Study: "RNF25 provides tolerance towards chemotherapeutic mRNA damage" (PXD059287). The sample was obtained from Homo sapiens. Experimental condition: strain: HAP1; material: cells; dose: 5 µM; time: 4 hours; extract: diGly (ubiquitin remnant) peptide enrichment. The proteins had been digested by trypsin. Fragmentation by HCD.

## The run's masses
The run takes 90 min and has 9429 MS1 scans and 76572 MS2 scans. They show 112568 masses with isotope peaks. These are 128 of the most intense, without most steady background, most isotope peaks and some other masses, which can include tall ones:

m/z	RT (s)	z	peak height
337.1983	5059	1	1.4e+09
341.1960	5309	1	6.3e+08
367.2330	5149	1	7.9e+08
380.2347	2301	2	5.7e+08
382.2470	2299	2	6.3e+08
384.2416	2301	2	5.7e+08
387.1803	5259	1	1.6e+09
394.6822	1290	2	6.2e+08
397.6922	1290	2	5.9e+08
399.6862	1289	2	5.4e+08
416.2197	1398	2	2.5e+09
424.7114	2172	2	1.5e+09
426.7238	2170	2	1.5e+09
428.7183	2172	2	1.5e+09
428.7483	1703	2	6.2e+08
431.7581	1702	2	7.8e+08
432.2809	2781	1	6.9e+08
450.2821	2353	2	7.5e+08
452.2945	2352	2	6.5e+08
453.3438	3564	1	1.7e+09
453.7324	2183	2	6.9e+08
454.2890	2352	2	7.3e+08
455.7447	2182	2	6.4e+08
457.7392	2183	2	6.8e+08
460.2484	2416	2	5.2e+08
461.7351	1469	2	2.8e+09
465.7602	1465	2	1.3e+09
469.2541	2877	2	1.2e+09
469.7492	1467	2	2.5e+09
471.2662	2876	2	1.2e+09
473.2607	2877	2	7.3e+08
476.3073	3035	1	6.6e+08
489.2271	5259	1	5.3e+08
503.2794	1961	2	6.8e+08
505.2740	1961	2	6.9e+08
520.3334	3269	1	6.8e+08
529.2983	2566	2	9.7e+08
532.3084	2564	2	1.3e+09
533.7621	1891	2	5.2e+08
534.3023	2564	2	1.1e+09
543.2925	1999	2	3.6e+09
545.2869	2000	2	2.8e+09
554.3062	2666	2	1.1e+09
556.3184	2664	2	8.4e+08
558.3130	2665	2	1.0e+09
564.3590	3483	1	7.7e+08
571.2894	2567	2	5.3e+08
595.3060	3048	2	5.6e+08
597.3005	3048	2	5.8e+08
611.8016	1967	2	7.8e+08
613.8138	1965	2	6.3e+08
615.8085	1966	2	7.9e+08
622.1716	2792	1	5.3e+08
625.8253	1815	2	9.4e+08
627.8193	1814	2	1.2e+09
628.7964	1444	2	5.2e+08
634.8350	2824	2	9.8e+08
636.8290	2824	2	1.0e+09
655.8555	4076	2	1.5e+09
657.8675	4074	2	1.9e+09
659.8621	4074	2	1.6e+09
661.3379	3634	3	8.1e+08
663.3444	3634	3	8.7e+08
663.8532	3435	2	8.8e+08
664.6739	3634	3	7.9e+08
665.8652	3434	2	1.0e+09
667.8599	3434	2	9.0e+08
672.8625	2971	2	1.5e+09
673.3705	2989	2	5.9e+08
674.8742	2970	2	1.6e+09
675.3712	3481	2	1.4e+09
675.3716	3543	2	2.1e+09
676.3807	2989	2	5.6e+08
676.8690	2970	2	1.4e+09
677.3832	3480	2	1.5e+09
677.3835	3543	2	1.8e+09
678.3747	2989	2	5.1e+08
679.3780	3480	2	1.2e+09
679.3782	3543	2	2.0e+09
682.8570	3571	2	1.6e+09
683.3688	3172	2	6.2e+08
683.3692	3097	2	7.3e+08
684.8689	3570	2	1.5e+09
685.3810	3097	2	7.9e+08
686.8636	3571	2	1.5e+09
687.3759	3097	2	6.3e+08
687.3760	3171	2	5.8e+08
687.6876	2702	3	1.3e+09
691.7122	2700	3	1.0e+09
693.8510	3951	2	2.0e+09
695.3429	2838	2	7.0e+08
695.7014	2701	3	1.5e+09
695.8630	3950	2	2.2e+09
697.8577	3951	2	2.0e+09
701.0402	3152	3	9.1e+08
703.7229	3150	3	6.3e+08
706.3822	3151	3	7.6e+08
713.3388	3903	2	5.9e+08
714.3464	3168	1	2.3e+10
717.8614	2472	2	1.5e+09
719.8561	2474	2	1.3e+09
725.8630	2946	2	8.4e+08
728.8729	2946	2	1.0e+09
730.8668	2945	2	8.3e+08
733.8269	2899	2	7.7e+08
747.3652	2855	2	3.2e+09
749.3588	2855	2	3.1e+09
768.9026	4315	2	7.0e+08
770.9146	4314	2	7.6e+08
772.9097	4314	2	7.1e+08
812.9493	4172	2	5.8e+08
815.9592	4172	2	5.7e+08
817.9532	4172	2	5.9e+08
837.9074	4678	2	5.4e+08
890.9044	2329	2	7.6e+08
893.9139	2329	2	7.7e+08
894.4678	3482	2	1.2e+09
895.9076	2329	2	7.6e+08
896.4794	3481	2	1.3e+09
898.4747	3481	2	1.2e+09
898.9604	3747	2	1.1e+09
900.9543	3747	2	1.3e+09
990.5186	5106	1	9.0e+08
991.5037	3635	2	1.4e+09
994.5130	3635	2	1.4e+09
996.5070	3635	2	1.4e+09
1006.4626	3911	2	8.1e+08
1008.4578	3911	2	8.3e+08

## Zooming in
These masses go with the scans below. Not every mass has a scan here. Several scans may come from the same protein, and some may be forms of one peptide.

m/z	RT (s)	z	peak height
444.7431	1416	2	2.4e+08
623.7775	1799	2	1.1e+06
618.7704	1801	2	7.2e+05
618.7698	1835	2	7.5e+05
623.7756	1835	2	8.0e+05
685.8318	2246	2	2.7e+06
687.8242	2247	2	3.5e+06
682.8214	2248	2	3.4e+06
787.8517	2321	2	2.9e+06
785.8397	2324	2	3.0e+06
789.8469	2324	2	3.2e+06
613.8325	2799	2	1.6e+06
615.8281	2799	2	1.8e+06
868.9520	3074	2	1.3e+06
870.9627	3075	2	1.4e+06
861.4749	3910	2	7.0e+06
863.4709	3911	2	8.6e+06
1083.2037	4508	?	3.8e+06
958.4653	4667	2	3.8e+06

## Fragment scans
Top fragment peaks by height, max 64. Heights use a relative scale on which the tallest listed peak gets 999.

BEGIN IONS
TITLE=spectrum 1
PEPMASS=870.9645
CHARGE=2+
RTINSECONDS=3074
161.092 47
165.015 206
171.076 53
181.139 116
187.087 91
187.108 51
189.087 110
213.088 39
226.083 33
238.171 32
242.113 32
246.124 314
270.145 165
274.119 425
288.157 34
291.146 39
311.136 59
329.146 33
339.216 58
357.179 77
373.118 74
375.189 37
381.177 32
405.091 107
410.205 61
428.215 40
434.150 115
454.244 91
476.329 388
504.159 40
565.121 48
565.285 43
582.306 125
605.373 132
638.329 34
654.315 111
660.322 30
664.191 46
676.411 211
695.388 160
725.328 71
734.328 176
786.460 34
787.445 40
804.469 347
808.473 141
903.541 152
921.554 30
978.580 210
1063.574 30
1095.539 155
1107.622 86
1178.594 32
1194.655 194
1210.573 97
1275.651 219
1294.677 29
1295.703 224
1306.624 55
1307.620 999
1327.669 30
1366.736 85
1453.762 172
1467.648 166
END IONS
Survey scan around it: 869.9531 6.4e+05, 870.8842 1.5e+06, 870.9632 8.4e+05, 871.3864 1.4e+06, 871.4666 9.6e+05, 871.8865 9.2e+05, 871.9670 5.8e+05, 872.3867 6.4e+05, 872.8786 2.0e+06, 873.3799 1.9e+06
Annotation:
161.09  a2+
171.08  b2-H2O+
189.09  b2+
238.17  y2+
270.15  b3-H2O+
288.16  b3+
339.22  y3+
357.18  b4-H2O+
375.19  b4+
428.22  b5-H2O+
454.24  y4+
565.29  y5-NH3+
582.31  y5+
695.39  y6+
808.47  y7+
903.54  y8-H2O+
921.55  y8+
978.58  y9+
1107.62  y10+
1194.66  y11+
1295.70  y12+
1366.74  y13+
1453.76  y14+
Likeliest peptide: TSVSATSEGLLLQDTSK(+4)
Estimated probability: 99%
Competing matches: none close

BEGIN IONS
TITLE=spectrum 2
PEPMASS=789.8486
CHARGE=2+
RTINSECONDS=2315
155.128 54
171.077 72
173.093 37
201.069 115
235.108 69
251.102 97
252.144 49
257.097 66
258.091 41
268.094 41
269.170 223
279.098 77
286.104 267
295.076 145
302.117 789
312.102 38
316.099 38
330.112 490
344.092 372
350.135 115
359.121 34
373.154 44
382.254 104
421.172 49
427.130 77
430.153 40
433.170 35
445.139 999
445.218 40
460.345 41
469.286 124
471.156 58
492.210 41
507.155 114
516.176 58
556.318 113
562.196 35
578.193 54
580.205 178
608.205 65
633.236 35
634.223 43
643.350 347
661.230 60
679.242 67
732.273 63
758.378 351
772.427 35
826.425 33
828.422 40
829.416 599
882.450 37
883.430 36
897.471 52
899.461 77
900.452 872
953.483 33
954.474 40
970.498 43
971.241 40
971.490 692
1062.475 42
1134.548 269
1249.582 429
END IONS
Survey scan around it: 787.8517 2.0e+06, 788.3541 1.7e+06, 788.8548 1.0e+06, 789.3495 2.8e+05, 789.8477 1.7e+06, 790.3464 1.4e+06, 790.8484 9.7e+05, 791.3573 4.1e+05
Annotation:
155.13  y1+
235.11  int. YA
251.10  int. DY-CO
252.14  y2-NH3+
269.17  y2+
279.10  int. DY
302.12  a2+
312.10  b2-H2O+
316.10  int. C[+125.0477]D-CO
330.11  b2+
344.09  int. C[+125.0477]D
350.14  int. DYA
382.25  y3+
421.17  int. DYAA
427.13  b3-H2O+
445.14  b3+
469.29  y4+
507.16  int. C[+125.0477]DY
556.32  y5+
578.19  int. C[+125.0477]DYA
580.21  a4+
608.21  b4+
643.35  y6+
661.23  b5-H2O+
679.24  b5+
732.27  b6-H2O+
758.38  y7+
829.42  y8+
882.45  y9-H2O+
883.43  y9-NH3+
900.45  y9+
953.48  y10-H2O+
971.49  y10+
1134.55  y11+
1249.58  y12+
Likeliest peptide: TC[+125.0477]DYAAADSSSLNK[+8.0142]
Estimated probability: 90%
Competing matches: none close

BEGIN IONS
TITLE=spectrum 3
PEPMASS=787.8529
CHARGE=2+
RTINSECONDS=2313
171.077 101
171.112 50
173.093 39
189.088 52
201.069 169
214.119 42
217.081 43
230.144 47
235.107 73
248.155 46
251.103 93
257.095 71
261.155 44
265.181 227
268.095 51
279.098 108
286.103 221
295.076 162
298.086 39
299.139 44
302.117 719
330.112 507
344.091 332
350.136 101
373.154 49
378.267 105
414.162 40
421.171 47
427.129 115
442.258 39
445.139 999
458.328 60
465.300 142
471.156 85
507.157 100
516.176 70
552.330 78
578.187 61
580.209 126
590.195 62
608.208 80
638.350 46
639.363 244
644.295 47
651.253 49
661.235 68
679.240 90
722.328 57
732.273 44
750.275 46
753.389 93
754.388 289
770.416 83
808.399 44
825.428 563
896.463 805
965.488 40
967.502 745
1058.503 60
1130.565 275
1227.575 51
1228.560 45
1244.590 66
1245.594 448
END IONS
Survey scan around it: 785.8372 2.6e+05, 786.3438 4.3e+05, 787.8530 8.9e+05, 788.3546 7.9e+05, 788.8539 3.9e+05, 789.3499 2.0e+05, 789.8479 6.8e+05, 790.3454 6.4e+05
Compared with scan 2, this peptide measures about 3.99 Da lighter. Shared peaks include scan 2's b2+, b3+, b4+ and b5+. Shifted by that mass: that scan's y2+ to 265.18, y3+ to 378.27, y4+ to 465.30, y5+ to 552.33, y6+ to 639.36.
Annotation:
214.12  int. AAA
235.11  int. YA
248.16  y2-NH3+
251.10  int. DY-CO
265.18  y2+
279.10  int. DY
302.12  a2+
330.11  b2+
344.09  int. C[+125.0477]D
350.14  int. DYA
378.27  y3+
421.17  int. DYAA
427.13  b3-H2O+
445.14  b3+
465.30  y4+
507.16  int. C[+125.0477]DY
552.33  y5+
580.21  a4+
590.20  b4-H2O+
608.21  b4+
639.36  y6+
661.24  b5-H2O+
679.24  b5+
732.27  b6-H2O+
750.28  b6+
754.39  y7+
808.40  y8-NH3+
825.43  y8+
896.46  y9+
967.50  y10+
1130.57  y11+
1227.58  y12-H2O+
1228.56  y12-NH3+
1245.59  y12+
Likeliest peptide: TC[+125.0477]DYAAADSSSLNK[+4.0251]
Estimated probability: 90%
Competing matches: none close

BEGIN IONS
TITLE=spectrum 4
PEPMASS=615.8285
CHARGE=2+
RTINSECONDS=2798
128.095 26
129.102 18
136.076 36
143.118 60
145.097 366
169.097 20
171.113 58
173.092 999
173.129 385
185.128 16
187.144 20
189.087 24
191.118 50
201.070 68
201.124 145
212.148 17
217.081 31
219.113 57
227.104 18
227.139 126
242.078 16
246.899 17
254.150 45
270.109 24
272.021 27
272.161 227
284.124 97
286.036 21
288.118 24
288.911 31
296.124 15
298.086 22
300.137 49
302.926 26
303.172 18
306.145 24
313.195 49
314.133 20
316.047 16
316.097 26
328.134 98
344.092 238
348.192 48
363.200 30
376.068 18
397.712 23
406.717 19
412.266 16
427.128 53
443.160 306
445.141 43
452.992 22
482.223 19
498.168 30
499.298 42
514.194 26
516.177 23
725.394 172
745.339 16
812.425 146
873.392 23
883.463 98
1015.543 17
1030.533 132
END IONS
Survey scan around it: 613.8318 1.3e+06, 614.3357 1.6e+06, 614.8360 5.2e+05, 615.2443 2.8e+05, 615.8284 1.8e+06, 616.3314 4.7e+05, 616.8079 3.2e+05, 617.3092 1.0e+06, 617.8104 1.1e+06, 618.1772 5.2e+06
Annotation:
173.13  a2+
201.12  b2+
212.15  y2+
296.12  int. SPE-H2O
306.15  int. FAS
313.20  y3+
314.13  int. SPE
348.19  b3+
363.20  y7++
397.71  y8-H2O++
406.72  y8++
412.27  y4+
499.30  y5+
725.39  y7+
812.43  y8+
883.46  y9+
1030.53  y10+
Likeliest peptide: SIFASPESVTGK(+8)
Estimated probability: 99%
Competing matches: none close

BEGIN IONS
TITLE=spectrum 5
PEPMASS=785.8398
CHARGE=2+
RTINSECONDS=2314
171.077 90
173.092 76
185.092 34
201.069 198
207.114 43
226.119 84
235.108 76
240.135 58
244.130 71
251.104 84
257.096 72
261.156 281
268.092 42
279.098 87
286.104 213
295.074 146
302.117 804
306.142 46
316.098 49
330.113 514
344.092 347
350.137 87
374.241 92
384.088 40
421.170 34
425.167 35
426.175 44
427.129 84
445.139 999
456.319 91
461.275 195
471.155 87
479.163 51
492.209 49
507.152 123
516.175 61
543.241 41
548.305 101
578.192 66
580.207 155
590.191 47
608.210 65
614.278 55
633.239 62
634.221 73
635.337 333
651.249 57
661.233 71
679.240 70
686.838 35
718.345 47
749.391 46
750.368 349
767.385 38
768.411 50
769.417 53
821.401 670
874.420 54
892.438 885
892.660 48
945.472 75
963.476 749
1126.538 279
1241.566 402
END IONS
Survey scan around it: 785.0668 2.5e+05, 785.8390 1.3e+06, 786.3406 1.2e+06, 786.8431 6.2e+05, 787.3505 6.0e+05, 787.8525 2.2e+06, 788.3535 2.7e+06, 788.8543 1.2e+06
Relative to scan 3, this peptide measures about 4.03 Da lighter. Recurring here: scan 3's b2+, b3+ and b5+. Shifted by that mass: that scan's y2+ to 261.16, y3+ to 374.24, y4+ to 461.28, y5+ to 548.31, y6+ to 635.34.
Annotation:
207.11  int. YA-CO
235.11  int. YA
244.13  y2-NH3+
251.10  int. DY-CO
261.16  y2+
279.10  int. DY
302.12  a2+
316.10  int. C[+125.0477]D-CO
330.11  b2+
344.09  int. C[+125.0477]D
350.14  int. DYA
374.24  y3+
421.17  int. DYAA
427.13  b3-H2O+
445.14  b3+
461.28  y4+
507.15  int. C[+125.0477]DY
548.31  y5+
578.19  int. C[+125.0477]DYA
590.19  b4-H2O+
635.34  y6+
651.25  a5+
661.23  b5-H2O+
679.24  b5+
750.37  y7+
821.40  y8+
874.42  y9-H2O+
892.44  y9+
945.47  y10-H2O+
963.48  y10+
1126.54  y11+
1241.57  y12+
Likeliest peptide: TC[+125.0477]DYAAADSSSLNK
Estimated probability: 90%
Competing matches: none close

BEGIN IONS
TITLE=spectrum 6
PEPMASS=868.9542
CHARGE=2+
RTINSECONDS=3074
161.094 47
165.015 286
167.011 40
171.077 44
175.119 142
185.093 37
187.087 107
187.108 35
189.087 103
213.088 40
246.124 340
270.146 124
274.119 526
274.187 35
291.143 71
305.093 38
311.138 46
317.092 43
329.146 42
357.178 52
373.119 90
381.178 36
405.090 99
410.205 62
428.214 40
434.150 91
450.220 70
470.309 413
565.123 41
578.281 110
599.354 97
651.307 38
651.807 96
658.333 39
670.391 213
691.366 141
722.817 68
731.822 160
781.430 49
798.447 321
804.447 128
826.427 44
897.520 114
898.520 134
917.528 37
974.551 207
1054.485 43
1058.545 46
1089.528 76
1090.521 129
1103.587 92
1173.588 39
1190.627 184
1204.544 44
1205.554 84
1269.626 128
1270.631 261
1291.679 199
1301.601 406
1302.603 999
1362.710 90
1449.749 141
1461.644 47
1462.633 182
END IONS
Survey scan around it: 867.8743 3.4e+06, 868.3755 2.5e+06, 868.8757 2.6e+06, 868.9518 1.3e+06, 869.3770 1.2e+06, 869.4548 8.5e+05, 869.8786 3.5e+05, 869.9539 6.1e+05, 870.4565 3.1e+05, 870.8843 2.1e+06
Compared with scan 1, the neutral mass is about 4.02 Da lighter. Shared peaks include scan 1's b2+. Shifted by that mass: that scan's y4+ to 450.22, y5+ to 578.28, y6+ to 691.37, y7+ to 804.45, y8+ to 917.53.
Annotation:
161.09  a2+
171.08  b2-H2O+
189.09  b2+
270.15  b3-H2O+
357.18  b4-H2O+
428.21  b5-H2O+
450.22  y4+
578.28  y5+
691.37  y6+
804.45  y7+
917.53  y8+
974.55  y9+
1103.59  y10+
1173.59  y11-NH3+
1190.63  y11+
1291.68  y12+
1362.71  y13+
1449.75  y14+
Likeliest peptide: TSVSATSEGLLLQDTSK
Estimated probability: 99%
Competing matches: none close

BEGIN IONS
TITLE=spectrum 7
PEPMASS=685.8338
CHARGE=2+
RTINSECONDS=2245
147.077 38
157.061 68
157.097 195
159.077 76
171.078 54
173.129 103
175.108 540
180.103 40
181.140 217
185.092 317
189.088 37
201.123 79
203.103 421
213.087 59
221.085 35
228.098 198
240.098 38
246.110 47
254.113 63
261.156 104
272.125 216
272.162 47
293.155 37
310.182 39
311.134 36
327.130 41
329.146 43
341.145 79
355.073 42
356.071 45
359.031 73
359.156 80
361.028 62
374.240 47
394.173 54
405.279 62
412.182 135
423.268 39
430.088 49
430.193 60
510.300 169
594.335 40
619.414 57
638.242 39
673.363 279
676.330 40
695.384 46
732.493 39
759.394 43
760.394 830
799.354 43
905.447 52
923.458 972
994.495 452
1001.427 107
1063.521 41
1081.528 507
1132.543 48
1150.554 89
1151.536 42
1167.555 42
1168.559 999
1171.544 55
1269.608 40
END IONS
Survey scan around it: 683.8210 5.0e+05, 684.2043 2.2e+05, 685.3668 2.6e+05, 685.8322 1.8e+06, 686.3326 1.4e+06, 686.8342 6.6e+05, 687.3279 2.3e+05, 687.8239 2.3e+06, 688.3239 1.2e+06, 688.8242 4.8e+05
Annotation:
159.08  int. SA
171.08  int. TS-H2O
173.13  int. SL-CO
175.11  a2+
181.14  y1+
185.09  b2-H2O+
189.09  int. TS
201.12  int. SL
203.10  b2+
228.10  int. SSA-H2O
246.11  int. SSA
272.13  b3-H2O+
293.16  y2-NH3+
310.18  y2+
359.16  b4-H2O+
423.27  y3+
430.19  b5-H2O+
510.30  y4+
673.36  y5+
760.39  y6+
905.45  y7-H2O+
923.46  y7+
994.50  y8+
1063.52  y9-H2O+
1081.53  y9+
1150.55  y10-H2O+
1151.54  y10-NH3+
1168.56  y10+
1269.61  y11+
Likeliest peptide: TTSSAYSYSLER(+6)
Estimated probability: 99%
Competing matches: none close

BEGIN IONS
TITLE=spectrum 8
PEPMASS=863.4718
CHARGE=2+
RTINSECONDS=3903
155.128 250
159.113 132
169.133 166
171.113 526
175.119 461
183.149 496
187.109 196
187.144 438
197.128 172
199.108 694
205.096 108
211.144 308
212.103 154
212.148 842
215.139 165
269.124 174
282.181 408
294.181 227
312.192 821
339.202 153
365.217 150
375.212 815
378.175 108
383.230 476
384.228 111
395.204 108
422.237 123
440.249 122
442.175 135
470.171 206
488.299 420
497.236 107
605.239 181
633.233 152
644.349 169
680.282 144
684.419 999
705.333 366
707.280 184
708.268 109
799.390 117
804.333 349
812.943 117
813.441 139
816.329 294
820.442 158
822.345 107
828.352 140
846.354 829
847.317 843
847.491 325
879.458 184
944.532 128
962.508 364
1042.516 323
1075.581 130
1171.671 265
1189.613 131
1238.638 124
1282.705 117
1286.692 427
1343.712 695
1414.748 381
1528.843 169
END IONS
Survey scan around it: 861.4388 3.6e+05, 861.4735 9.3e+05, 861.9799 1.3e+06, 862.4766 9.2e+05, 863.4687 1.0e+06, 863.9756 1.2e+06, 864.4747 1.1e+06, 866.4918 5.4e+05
Annotation:
155.13  y1+
169.13  int. PV-CO
171.11  a2+
183.15  int. PL-CO
197.13  int. PV
199.11  b2+
211.14  int. PL
212.10  int. PN
212.15  y2+
269.12  int. GPN
282.18  int. PLA
294.18  b3-H2O+
312.19  b3+
339.20  int. PLAG
365.22  b4-H2O+
375.21  y3+
383.23  b4+
422.24  b5-H2O+
440.25  b5+
488.30  y4+
684.42  y6+
812.94  y15++
813.44  y15++ isotope
847.49  y7+
879.46  b9+
962.51  y8+
1042.52  b10+
1075.58  y9+
1238.64  b12+
1286.69  y11+
1343.71  y12+
1414.75  y13+
Likeliest peptide: TPLAGPNIDYPVLYGK(+8)
Estimated probability: 99%
Competing matches: none close

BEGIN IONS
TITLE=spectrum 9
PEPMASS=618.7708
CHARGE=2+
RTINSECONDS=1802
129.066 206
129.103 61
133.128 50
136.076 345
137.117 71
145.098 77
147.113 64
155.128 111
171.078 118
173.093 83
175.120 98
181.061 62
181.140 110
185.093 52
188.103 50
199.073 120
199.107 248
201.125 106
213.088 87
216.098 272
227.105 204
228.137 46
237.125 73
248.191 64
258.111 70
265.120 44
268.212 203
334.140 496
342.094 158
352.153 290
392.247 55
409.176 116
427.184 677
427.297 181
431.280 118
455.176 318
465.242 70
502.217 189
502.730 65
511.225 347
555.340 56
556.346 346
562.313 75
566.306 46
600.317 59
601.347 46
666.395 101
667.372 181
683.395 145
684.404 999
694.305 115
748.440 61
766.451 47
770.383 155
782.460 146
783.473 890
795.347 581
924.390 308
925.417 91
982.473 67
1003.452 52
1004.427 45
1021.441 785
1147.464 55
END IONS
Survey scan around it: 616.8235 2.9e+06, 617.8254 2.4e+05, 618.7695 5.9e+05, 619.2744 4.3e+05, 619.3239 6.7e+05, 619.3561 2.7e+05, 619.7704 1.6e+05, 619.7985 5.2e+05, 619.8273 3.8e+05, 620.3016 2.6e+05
Annotation:
136.08  immonium Y
175.12  y1+
188.10  a2+
199.07  b2-NH3+
216.10  b2+
502.22  y7-H2O++
511.23  y7++
694.31  y4+
795.35  y5+
924.39  y6+
1021.44  y7+
Likeliest peptide: TNPETC[+125.0477]YQR
Estimated probability: 90%
Competing matches: none close

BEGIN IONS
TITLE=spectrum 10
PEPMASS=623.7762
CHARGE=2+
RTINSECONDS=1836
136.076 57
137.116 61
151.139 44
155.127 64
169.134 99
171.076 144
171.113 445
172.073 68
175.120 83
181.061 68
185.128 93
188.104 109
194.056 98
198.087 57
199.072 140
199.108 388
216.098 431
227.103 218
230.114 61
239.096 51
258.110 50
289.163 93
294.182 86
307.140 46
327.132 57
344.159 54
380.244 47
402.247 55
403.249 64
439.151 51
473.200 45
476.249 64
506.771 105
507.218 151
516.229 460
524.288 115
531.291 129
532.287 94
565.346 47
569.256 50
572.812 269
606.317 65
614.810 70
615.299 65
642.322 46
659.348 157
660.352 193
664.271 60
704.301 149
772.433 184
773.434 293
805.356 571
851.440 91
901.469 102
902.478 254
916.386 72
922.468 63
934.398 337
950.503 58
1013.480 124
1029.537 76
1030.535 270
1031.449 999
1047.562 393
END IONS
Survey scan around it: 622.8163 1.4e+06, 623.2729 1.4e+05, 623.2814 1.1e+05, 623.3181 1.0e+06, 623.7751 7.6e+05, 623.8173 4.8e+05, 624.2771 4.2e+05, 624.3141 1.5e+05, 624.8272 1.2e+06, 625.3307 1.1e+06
Compared with scan 9, this peptide measures about 10.01 Da heavier. Recurring here: that scan's b2+. Shifted by that mass: scan 9's y1+ to 185.13, y4+ to 704.30, y5+ to 805.36, y6+ to 934.40, y7+ to 1031.45.
Annotation:
136.08  immonium Y
185.13  y1+
188.10  a2+
198.09  b2-H2O+
199.07  b2-NH3+
216.10  b2+
476.25  y3+
507.22  y7-H2O++
516.23  y7++
704.30  y4+
805.36  y5+
916.39  y6-H2O+
934.40  y6+
1031.45  y7+
Likeliest peptide: TNPETC[+125.0477]YQR[+10.0083]
Estimated probability: 90%
Competing matches: none close

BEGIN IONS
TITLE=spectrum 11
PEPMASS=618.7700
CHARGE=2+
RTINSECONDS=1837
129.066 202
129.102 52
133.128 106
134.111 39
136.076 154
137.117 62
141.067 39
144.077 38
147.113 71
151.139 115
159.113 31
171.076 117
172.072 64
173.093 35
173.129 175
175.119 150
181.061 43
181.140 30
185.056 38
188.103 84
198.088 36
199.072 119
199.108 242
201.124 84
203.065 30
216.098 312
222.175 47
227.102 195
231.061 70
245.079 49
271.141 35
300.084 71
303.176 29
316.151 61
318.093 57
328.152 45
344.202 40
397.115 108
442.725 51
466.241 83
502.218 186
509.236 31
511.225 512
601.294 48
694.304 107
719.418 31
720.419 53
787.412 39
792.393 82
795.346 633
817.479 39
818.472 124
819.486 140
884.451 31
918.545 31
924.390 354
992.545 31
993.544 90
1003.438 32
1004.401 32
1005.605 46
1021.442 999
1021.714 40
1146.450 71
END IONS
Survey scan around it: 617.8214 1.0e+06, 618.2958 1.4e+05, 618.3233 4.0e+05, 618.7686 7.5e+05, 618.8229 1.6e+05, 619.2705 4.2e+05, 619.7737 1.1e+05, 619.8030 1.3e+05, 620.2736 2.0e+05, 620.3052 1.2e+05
Same precursor as scan 9. Shared peaks include scan 9's b2+, y1+, y4+, y5+, y6+, y7+ and y7++.
Annotation:
136.08  immonium Y
175.12  y1+
188.10  a2+
198.09  b2-H2O+
199.07  b2-NH3+
199.11  int. PE-CO
216.10  b2+
227.10  int. PE
303.18  y2+
328.15  int. PET
466.24  y3+
502.22  y7-H2O++
511.23  y7++
694.30  y4+
795.35  y5+
924.39  y6+
1003.44  y7-H2O+
1021.44  y7+
Likeliest peptide: TNPETC[+125.0477]YQR
Estimated probability: 90%
Competing matches: none close

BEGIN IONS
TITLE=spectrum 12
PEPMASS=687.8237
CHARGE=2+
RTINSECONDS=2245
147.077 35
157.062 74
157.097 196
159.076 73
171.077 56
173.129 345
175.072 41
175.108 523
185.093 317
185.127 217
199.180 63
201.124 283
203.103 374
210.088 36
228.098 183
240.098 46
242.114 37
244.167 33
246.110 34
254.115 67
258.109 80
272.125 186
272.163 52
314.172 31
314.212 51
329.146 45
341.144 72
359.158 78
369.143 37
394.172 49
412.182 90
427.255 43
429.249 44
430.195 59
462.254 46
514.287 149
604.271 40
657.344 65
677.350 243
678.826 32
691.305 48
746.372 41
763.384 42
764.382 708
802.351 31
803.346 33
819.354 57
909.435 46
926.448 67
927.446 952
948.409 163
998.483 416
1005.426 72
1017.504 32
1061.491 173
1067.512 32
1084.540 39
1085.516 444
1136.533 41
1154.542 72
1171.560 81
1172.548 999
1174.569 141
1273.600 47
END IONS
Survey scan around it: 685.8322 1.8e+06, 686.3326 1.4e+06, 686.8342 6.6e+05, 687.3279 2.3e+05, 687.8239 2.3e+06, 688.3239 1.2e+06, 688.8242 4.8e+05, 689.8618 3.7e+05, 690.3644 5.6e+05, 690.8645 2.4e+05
Against scan 7, the neutral mass is about 3.98 Da heavier. Recurring here: that scan's b2+. Shifted by that mass: scan 7's y3+ to 427.26, y4+ to 514.29, y5+ to 677.35, y6+ to 764.38, y7+ to 927.45.
Annotation:
147.08  int. SS-CO
157.06  int. SS-H2O
159.08  int. SA
173.13  int. SL-CO
175.07  int. SS
175.11  a2+
185.09  b2-H2O+
185.13  y1+
201.12  int. SL
203.10  b2+
228.10  int. SSA-H2O
246.11  int. SSA
272.13  b3-H2O+
314.17  y2+
359.16  b4-H2O+
427.26  y3+
430.20  b5-H2O+
514.29  y4+
677.35  y5+
678.83  precursor-H2O++
746.37  y6-H2O+
764.38  y6+
909.44  y7-H2O+
927.45  y7+
998.48  y8+
1067.51  y9-H2O+
1085.52  y9+
1154.54  y10-H2O+
1172.55  y10+
1273.60  y11+
Likeliest peptide: TTSSAYSYSLER(+10)
Estimated probability: 99%
Competing matches: none close

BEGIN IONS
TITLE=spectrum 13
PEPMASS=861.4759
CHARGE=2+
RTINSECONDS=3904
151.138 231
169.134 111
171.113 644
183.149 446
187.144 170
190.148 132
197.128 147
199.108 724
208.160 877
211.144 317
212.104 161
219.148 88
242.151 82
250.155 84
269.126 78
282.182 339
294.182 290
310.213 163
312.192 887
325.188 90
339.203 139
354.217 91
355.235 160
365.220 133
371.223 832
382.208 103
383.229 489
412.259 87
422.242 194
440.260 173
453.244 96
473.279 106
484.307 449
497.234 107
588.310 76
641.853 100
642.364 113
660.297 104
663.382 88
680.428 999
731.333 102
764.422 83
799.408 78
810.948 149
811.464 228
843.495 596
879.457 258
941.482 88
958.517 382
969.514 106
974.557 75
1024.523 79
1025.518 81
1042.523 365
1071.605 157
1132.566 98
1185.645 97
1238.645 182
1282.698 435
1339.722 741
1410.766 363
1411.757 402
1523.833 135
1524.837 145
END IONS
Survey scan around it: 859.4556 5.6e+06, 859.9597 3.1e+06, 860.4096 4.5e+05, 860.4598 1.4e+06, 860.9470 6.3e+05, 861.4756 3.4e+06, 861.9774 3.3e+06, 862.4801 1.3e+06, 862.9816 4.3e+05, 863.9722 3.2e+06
Relative to scan 8, the neutral mass is about 3.99 Da lighter. Recurring here: scan 8's b2+, b3+, b4+, b9+, b10+ and b12+. Shifted by that mass: that scan's y1+ to 151.14, y2+ to 208.16, y3+ to 371.22, y4+ to 484.31, y6+ to 680.43.
Annotation:
151.14  y1+
169.13  int. PV-CO
171.11  a2+
183.15  int. PL-CO
190.15  y2-H2O+
197.13  int. PV
199.11  b2+
208.16  y2+
211.14  int. PL
212.10  int. PN
242.15  int. LAG
269.13  int. GPN
282.18  int. PLA
294.18  b3-H2O+
310.21  int. PVL
312.19  b3+
325.19  int. PNI
339.20  int. PLAG
355.24  a4+
365.22  b4-H2O+
371.22  y3+
382.21  int. GPNI
383.23  b4+
422.24  b5-H2O+
473.28  int. YPVL
484.31  y4+
641.85  y11++
680.43  y6+
810.95  y15++
843.50  y7+
879.46  b9+
958.52  y8+
1042.52  b10+
1071.61  y9+
1185.65  y10+
1238.65  b12+
1282.70  y11+
1339.72  y12+
1410.77  y13+
1411.76  y13+ isotope
1523.83  y14+
1524.84  y14+ isotope
Likeliest peptide: TPLAGPNIDYPVLYGK(+4)
Estimated probability: 99%
Competing matches: none close

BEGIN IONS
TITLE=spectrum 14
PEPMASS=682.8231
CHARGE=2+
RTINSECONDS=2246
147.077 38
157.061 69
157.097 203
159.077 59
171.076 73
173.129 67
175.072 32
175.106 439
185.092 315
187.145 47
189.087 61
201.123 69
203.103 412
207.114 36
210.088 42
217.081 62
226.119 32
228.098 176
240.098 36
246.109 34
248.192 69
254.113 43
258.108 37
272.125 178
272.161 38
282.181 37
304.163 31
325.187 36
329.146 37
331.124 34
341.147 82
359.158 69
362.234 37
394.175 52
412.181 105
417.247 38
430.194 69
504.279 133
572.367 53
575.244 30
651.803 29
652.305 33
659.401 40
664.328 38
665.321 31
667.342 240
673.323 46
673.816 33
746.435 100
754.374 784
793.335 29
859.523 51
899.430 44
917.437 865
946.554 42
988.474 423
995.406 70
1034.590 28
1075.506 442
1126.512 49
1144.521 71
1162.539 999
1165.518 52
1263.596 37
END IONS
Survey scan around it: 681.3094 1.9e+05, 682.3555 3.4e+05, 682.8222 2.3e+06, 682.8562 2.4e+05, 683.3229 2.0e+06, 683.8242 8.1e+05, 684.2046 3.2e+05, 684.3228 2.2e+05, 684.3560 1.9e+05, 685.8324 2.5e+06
Against scan 7, this peptide measures about 6.02 Da lighter. The peaks in common include scan 7's b2+. Shifted by that mass: scan 7's y2+ to 304.16, y3+ to 417.25, y4+ to 504.28, y5+ to 667.34, y6+ to 754.37.
Annotation:
147.08  int. SS-CO
157.06  int. SS-H2O
159.08  int. SA
171.08  int. TS-H2O
173.13  int. SL-CO
175.07  int. SS
175.11  a2+
185.09  b2-H2O+
189.09  int. TS
201.12  int. SL
203.10  b2+
228.10  int. SSA-H2O
246.11  int. SSA
272.13  b3-H2O+
304.16  y2+
359.16  b4-H2O+
417.25  y3+
430.19  b5-H2O+
504.28  y4+
667.34  y5+
673.82  precursor-H2O++
754.37  y6+
899.43  y7-H2O+
917.44  y7+
988.47  y8+
1075.51  y9+
1144.52  y10-H2O+
1162.54  y10+
1263.60  y11+
Likeliest peptide: TTSSAYSYSLER
Estimated probability: 99%
Competing matches: none close

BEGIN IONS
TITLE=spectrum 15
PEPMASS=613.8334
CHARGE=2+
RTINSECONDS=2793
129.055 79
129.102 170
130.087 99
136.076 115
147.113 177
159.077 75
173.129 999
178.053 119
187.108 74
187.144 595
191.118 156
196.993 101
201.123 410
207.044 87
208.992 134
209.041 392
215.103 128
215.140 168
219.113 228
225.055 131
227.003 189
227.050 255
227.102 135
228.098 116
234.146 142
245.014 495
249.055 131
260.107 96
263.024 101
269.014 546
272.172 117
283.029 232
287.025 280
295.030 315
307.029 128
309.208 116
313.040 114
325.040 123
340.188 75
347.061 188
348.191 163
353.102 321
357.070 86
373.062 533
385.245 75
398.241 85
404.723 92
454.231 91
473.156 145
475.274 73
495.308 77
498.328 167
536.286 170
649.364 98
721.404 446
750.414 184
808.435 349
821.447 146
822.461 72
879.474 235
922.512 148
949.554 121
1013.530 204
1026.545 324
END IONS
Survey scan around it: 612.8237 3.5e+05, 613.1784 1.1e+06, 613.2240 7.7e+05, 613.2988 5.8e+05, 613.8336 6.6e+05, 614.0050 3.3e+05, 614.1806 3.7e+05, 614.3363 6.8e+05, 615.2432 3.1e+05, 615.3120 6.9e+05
Compared with scan 4, this peptide measures about 3.99 Da lighter. The peaks in common include that scan's b2+ and b3+. Shifted by that mass, divided by the ion's charge: scan 4's y3+ to 309.21, y5+ to 495.31, y7+ to 721.40, y8+ to 808.44, y8++ to 404.72.
Annotation:
173.13  a2+
201.12  b2+
309.21  y3+
348.19  b3+
404.72  y8++
495.31  y5+
721.40  y7+
808.44  y8+
879.47  y9+
1026.55  y10+
Likeliest peptide: SIFASPESVTGK(+4)
Estimated probability: 99%
Competing matches: none close

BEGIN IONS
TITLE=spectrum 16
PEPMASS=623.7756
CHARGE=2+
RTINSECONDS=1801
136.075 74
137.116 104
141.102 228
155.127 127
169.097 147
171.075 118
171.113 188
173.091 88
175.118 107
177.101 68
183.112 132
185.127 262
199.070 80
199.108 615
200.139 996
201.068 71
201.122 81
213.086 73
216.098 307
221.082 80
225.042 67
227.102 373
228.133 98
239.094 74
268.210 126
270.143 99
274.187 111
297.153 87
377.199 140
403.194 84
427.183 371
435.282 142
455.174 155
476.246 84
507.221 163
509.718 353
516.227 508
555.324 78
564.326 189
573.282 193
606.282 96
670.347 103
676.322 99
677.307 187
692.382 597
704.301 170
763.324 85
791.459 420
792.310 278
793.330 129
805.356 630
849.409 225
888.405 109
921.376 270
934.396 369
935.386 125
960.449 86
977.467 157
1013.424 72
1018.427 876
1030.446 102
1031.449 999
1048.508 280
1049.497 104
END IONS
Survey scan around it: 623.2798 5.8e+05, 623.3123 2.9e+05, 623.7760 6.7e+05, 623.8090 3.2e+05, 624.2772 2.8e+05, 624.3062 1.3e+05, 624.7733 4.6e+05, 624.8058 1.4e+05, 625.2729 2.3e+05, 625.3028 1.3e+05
Same precursor as scan 10. Recurring here: scan 10's b2+, y1+, y3+, y4+, y5+, y6+, y7+ and y7++.
Annotation:
136.08  immonium Y
185.13  y1+
199.07  b2-NH3+
216.10  b2+
476.25  y3+
507.22  y7-H2O++
516.23  y7++
704.30  y4+
805.36  y5+
934.40  y6+
1031.45  y7+
Likeliest peptide: TNPETC[+125.0477]YQR[+10.0083]
Estimated probability: 90%
Competing matches: none close

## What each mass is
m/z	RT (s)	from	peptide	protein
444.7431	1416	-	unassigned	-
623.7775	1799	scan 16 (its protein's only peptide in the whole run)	TNPETC[+125.0477]YQR[+10.0083]	TK2 (rests on one peptide)
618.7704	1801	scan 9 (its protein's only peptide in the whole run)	TNPETC[+125.0477]YQR	TK2 (rests on one peptide)
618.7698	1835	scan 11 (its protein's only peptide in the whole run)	TNPETC[+125.0477]YQR	TK2 (rests on one peptide)
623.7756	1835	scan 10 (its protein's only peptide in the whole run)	TNPETC[+125.0477]YQR[+10.0083]	TK2 (rests on one peptide)
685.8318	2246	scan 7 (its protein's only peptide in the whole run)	TTSSAYSYSLER(+6)	PDPR (rests on one peptide)
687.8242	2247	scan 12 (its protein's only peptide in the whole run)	TTSSAYSYSLER(+10)	PDPR (rests on one peptide)
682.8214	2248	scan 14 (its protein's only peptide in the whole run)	TTSSAYSYSLER	PDPR (rests on one peptide)
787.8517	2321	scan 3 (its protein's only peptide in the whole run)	TC[+125.0477]DYAAADSSSLNK[+4.0251]	ZFP64 (rests on one peptide)
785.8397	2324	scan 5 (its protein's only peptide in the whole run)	TC[+125.0477]DYAAADSSSLNK	ZFP64 (rests on one peptide)
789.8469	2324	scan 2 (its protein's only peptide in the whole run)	TC[+125.0477]DYAAADSSSLNK[+8.0142]	ZFP64 (rests on one peptide)
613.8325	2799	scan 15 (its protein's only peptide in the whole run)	SIFASPESVTGK(+4)	SMNDC1 (rests on one peptide)
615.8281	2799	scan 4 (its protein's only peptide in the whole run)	SIFASPESVTGK(+8)	SMNDC1 (rests on one peptide)
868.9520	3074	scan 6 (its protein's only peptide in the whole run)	TSVSATSEGLLLQDTSK	ABHD18 (rests on one peptide)
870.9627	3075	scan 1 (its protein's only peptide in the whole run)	TSVSATSEGLLLQDTSK(+4)	ABHD18 (rests on one peptide)
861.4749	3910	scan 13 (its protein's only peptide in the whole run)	TPLAGPNIDYPVLYGK(+4)	PIAS4 (rests on one peptide)
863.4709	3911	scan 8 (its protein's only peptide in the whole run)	TPLAGPNIDYPVLYGK(+8)	PIAS4 (rests on one peptide)
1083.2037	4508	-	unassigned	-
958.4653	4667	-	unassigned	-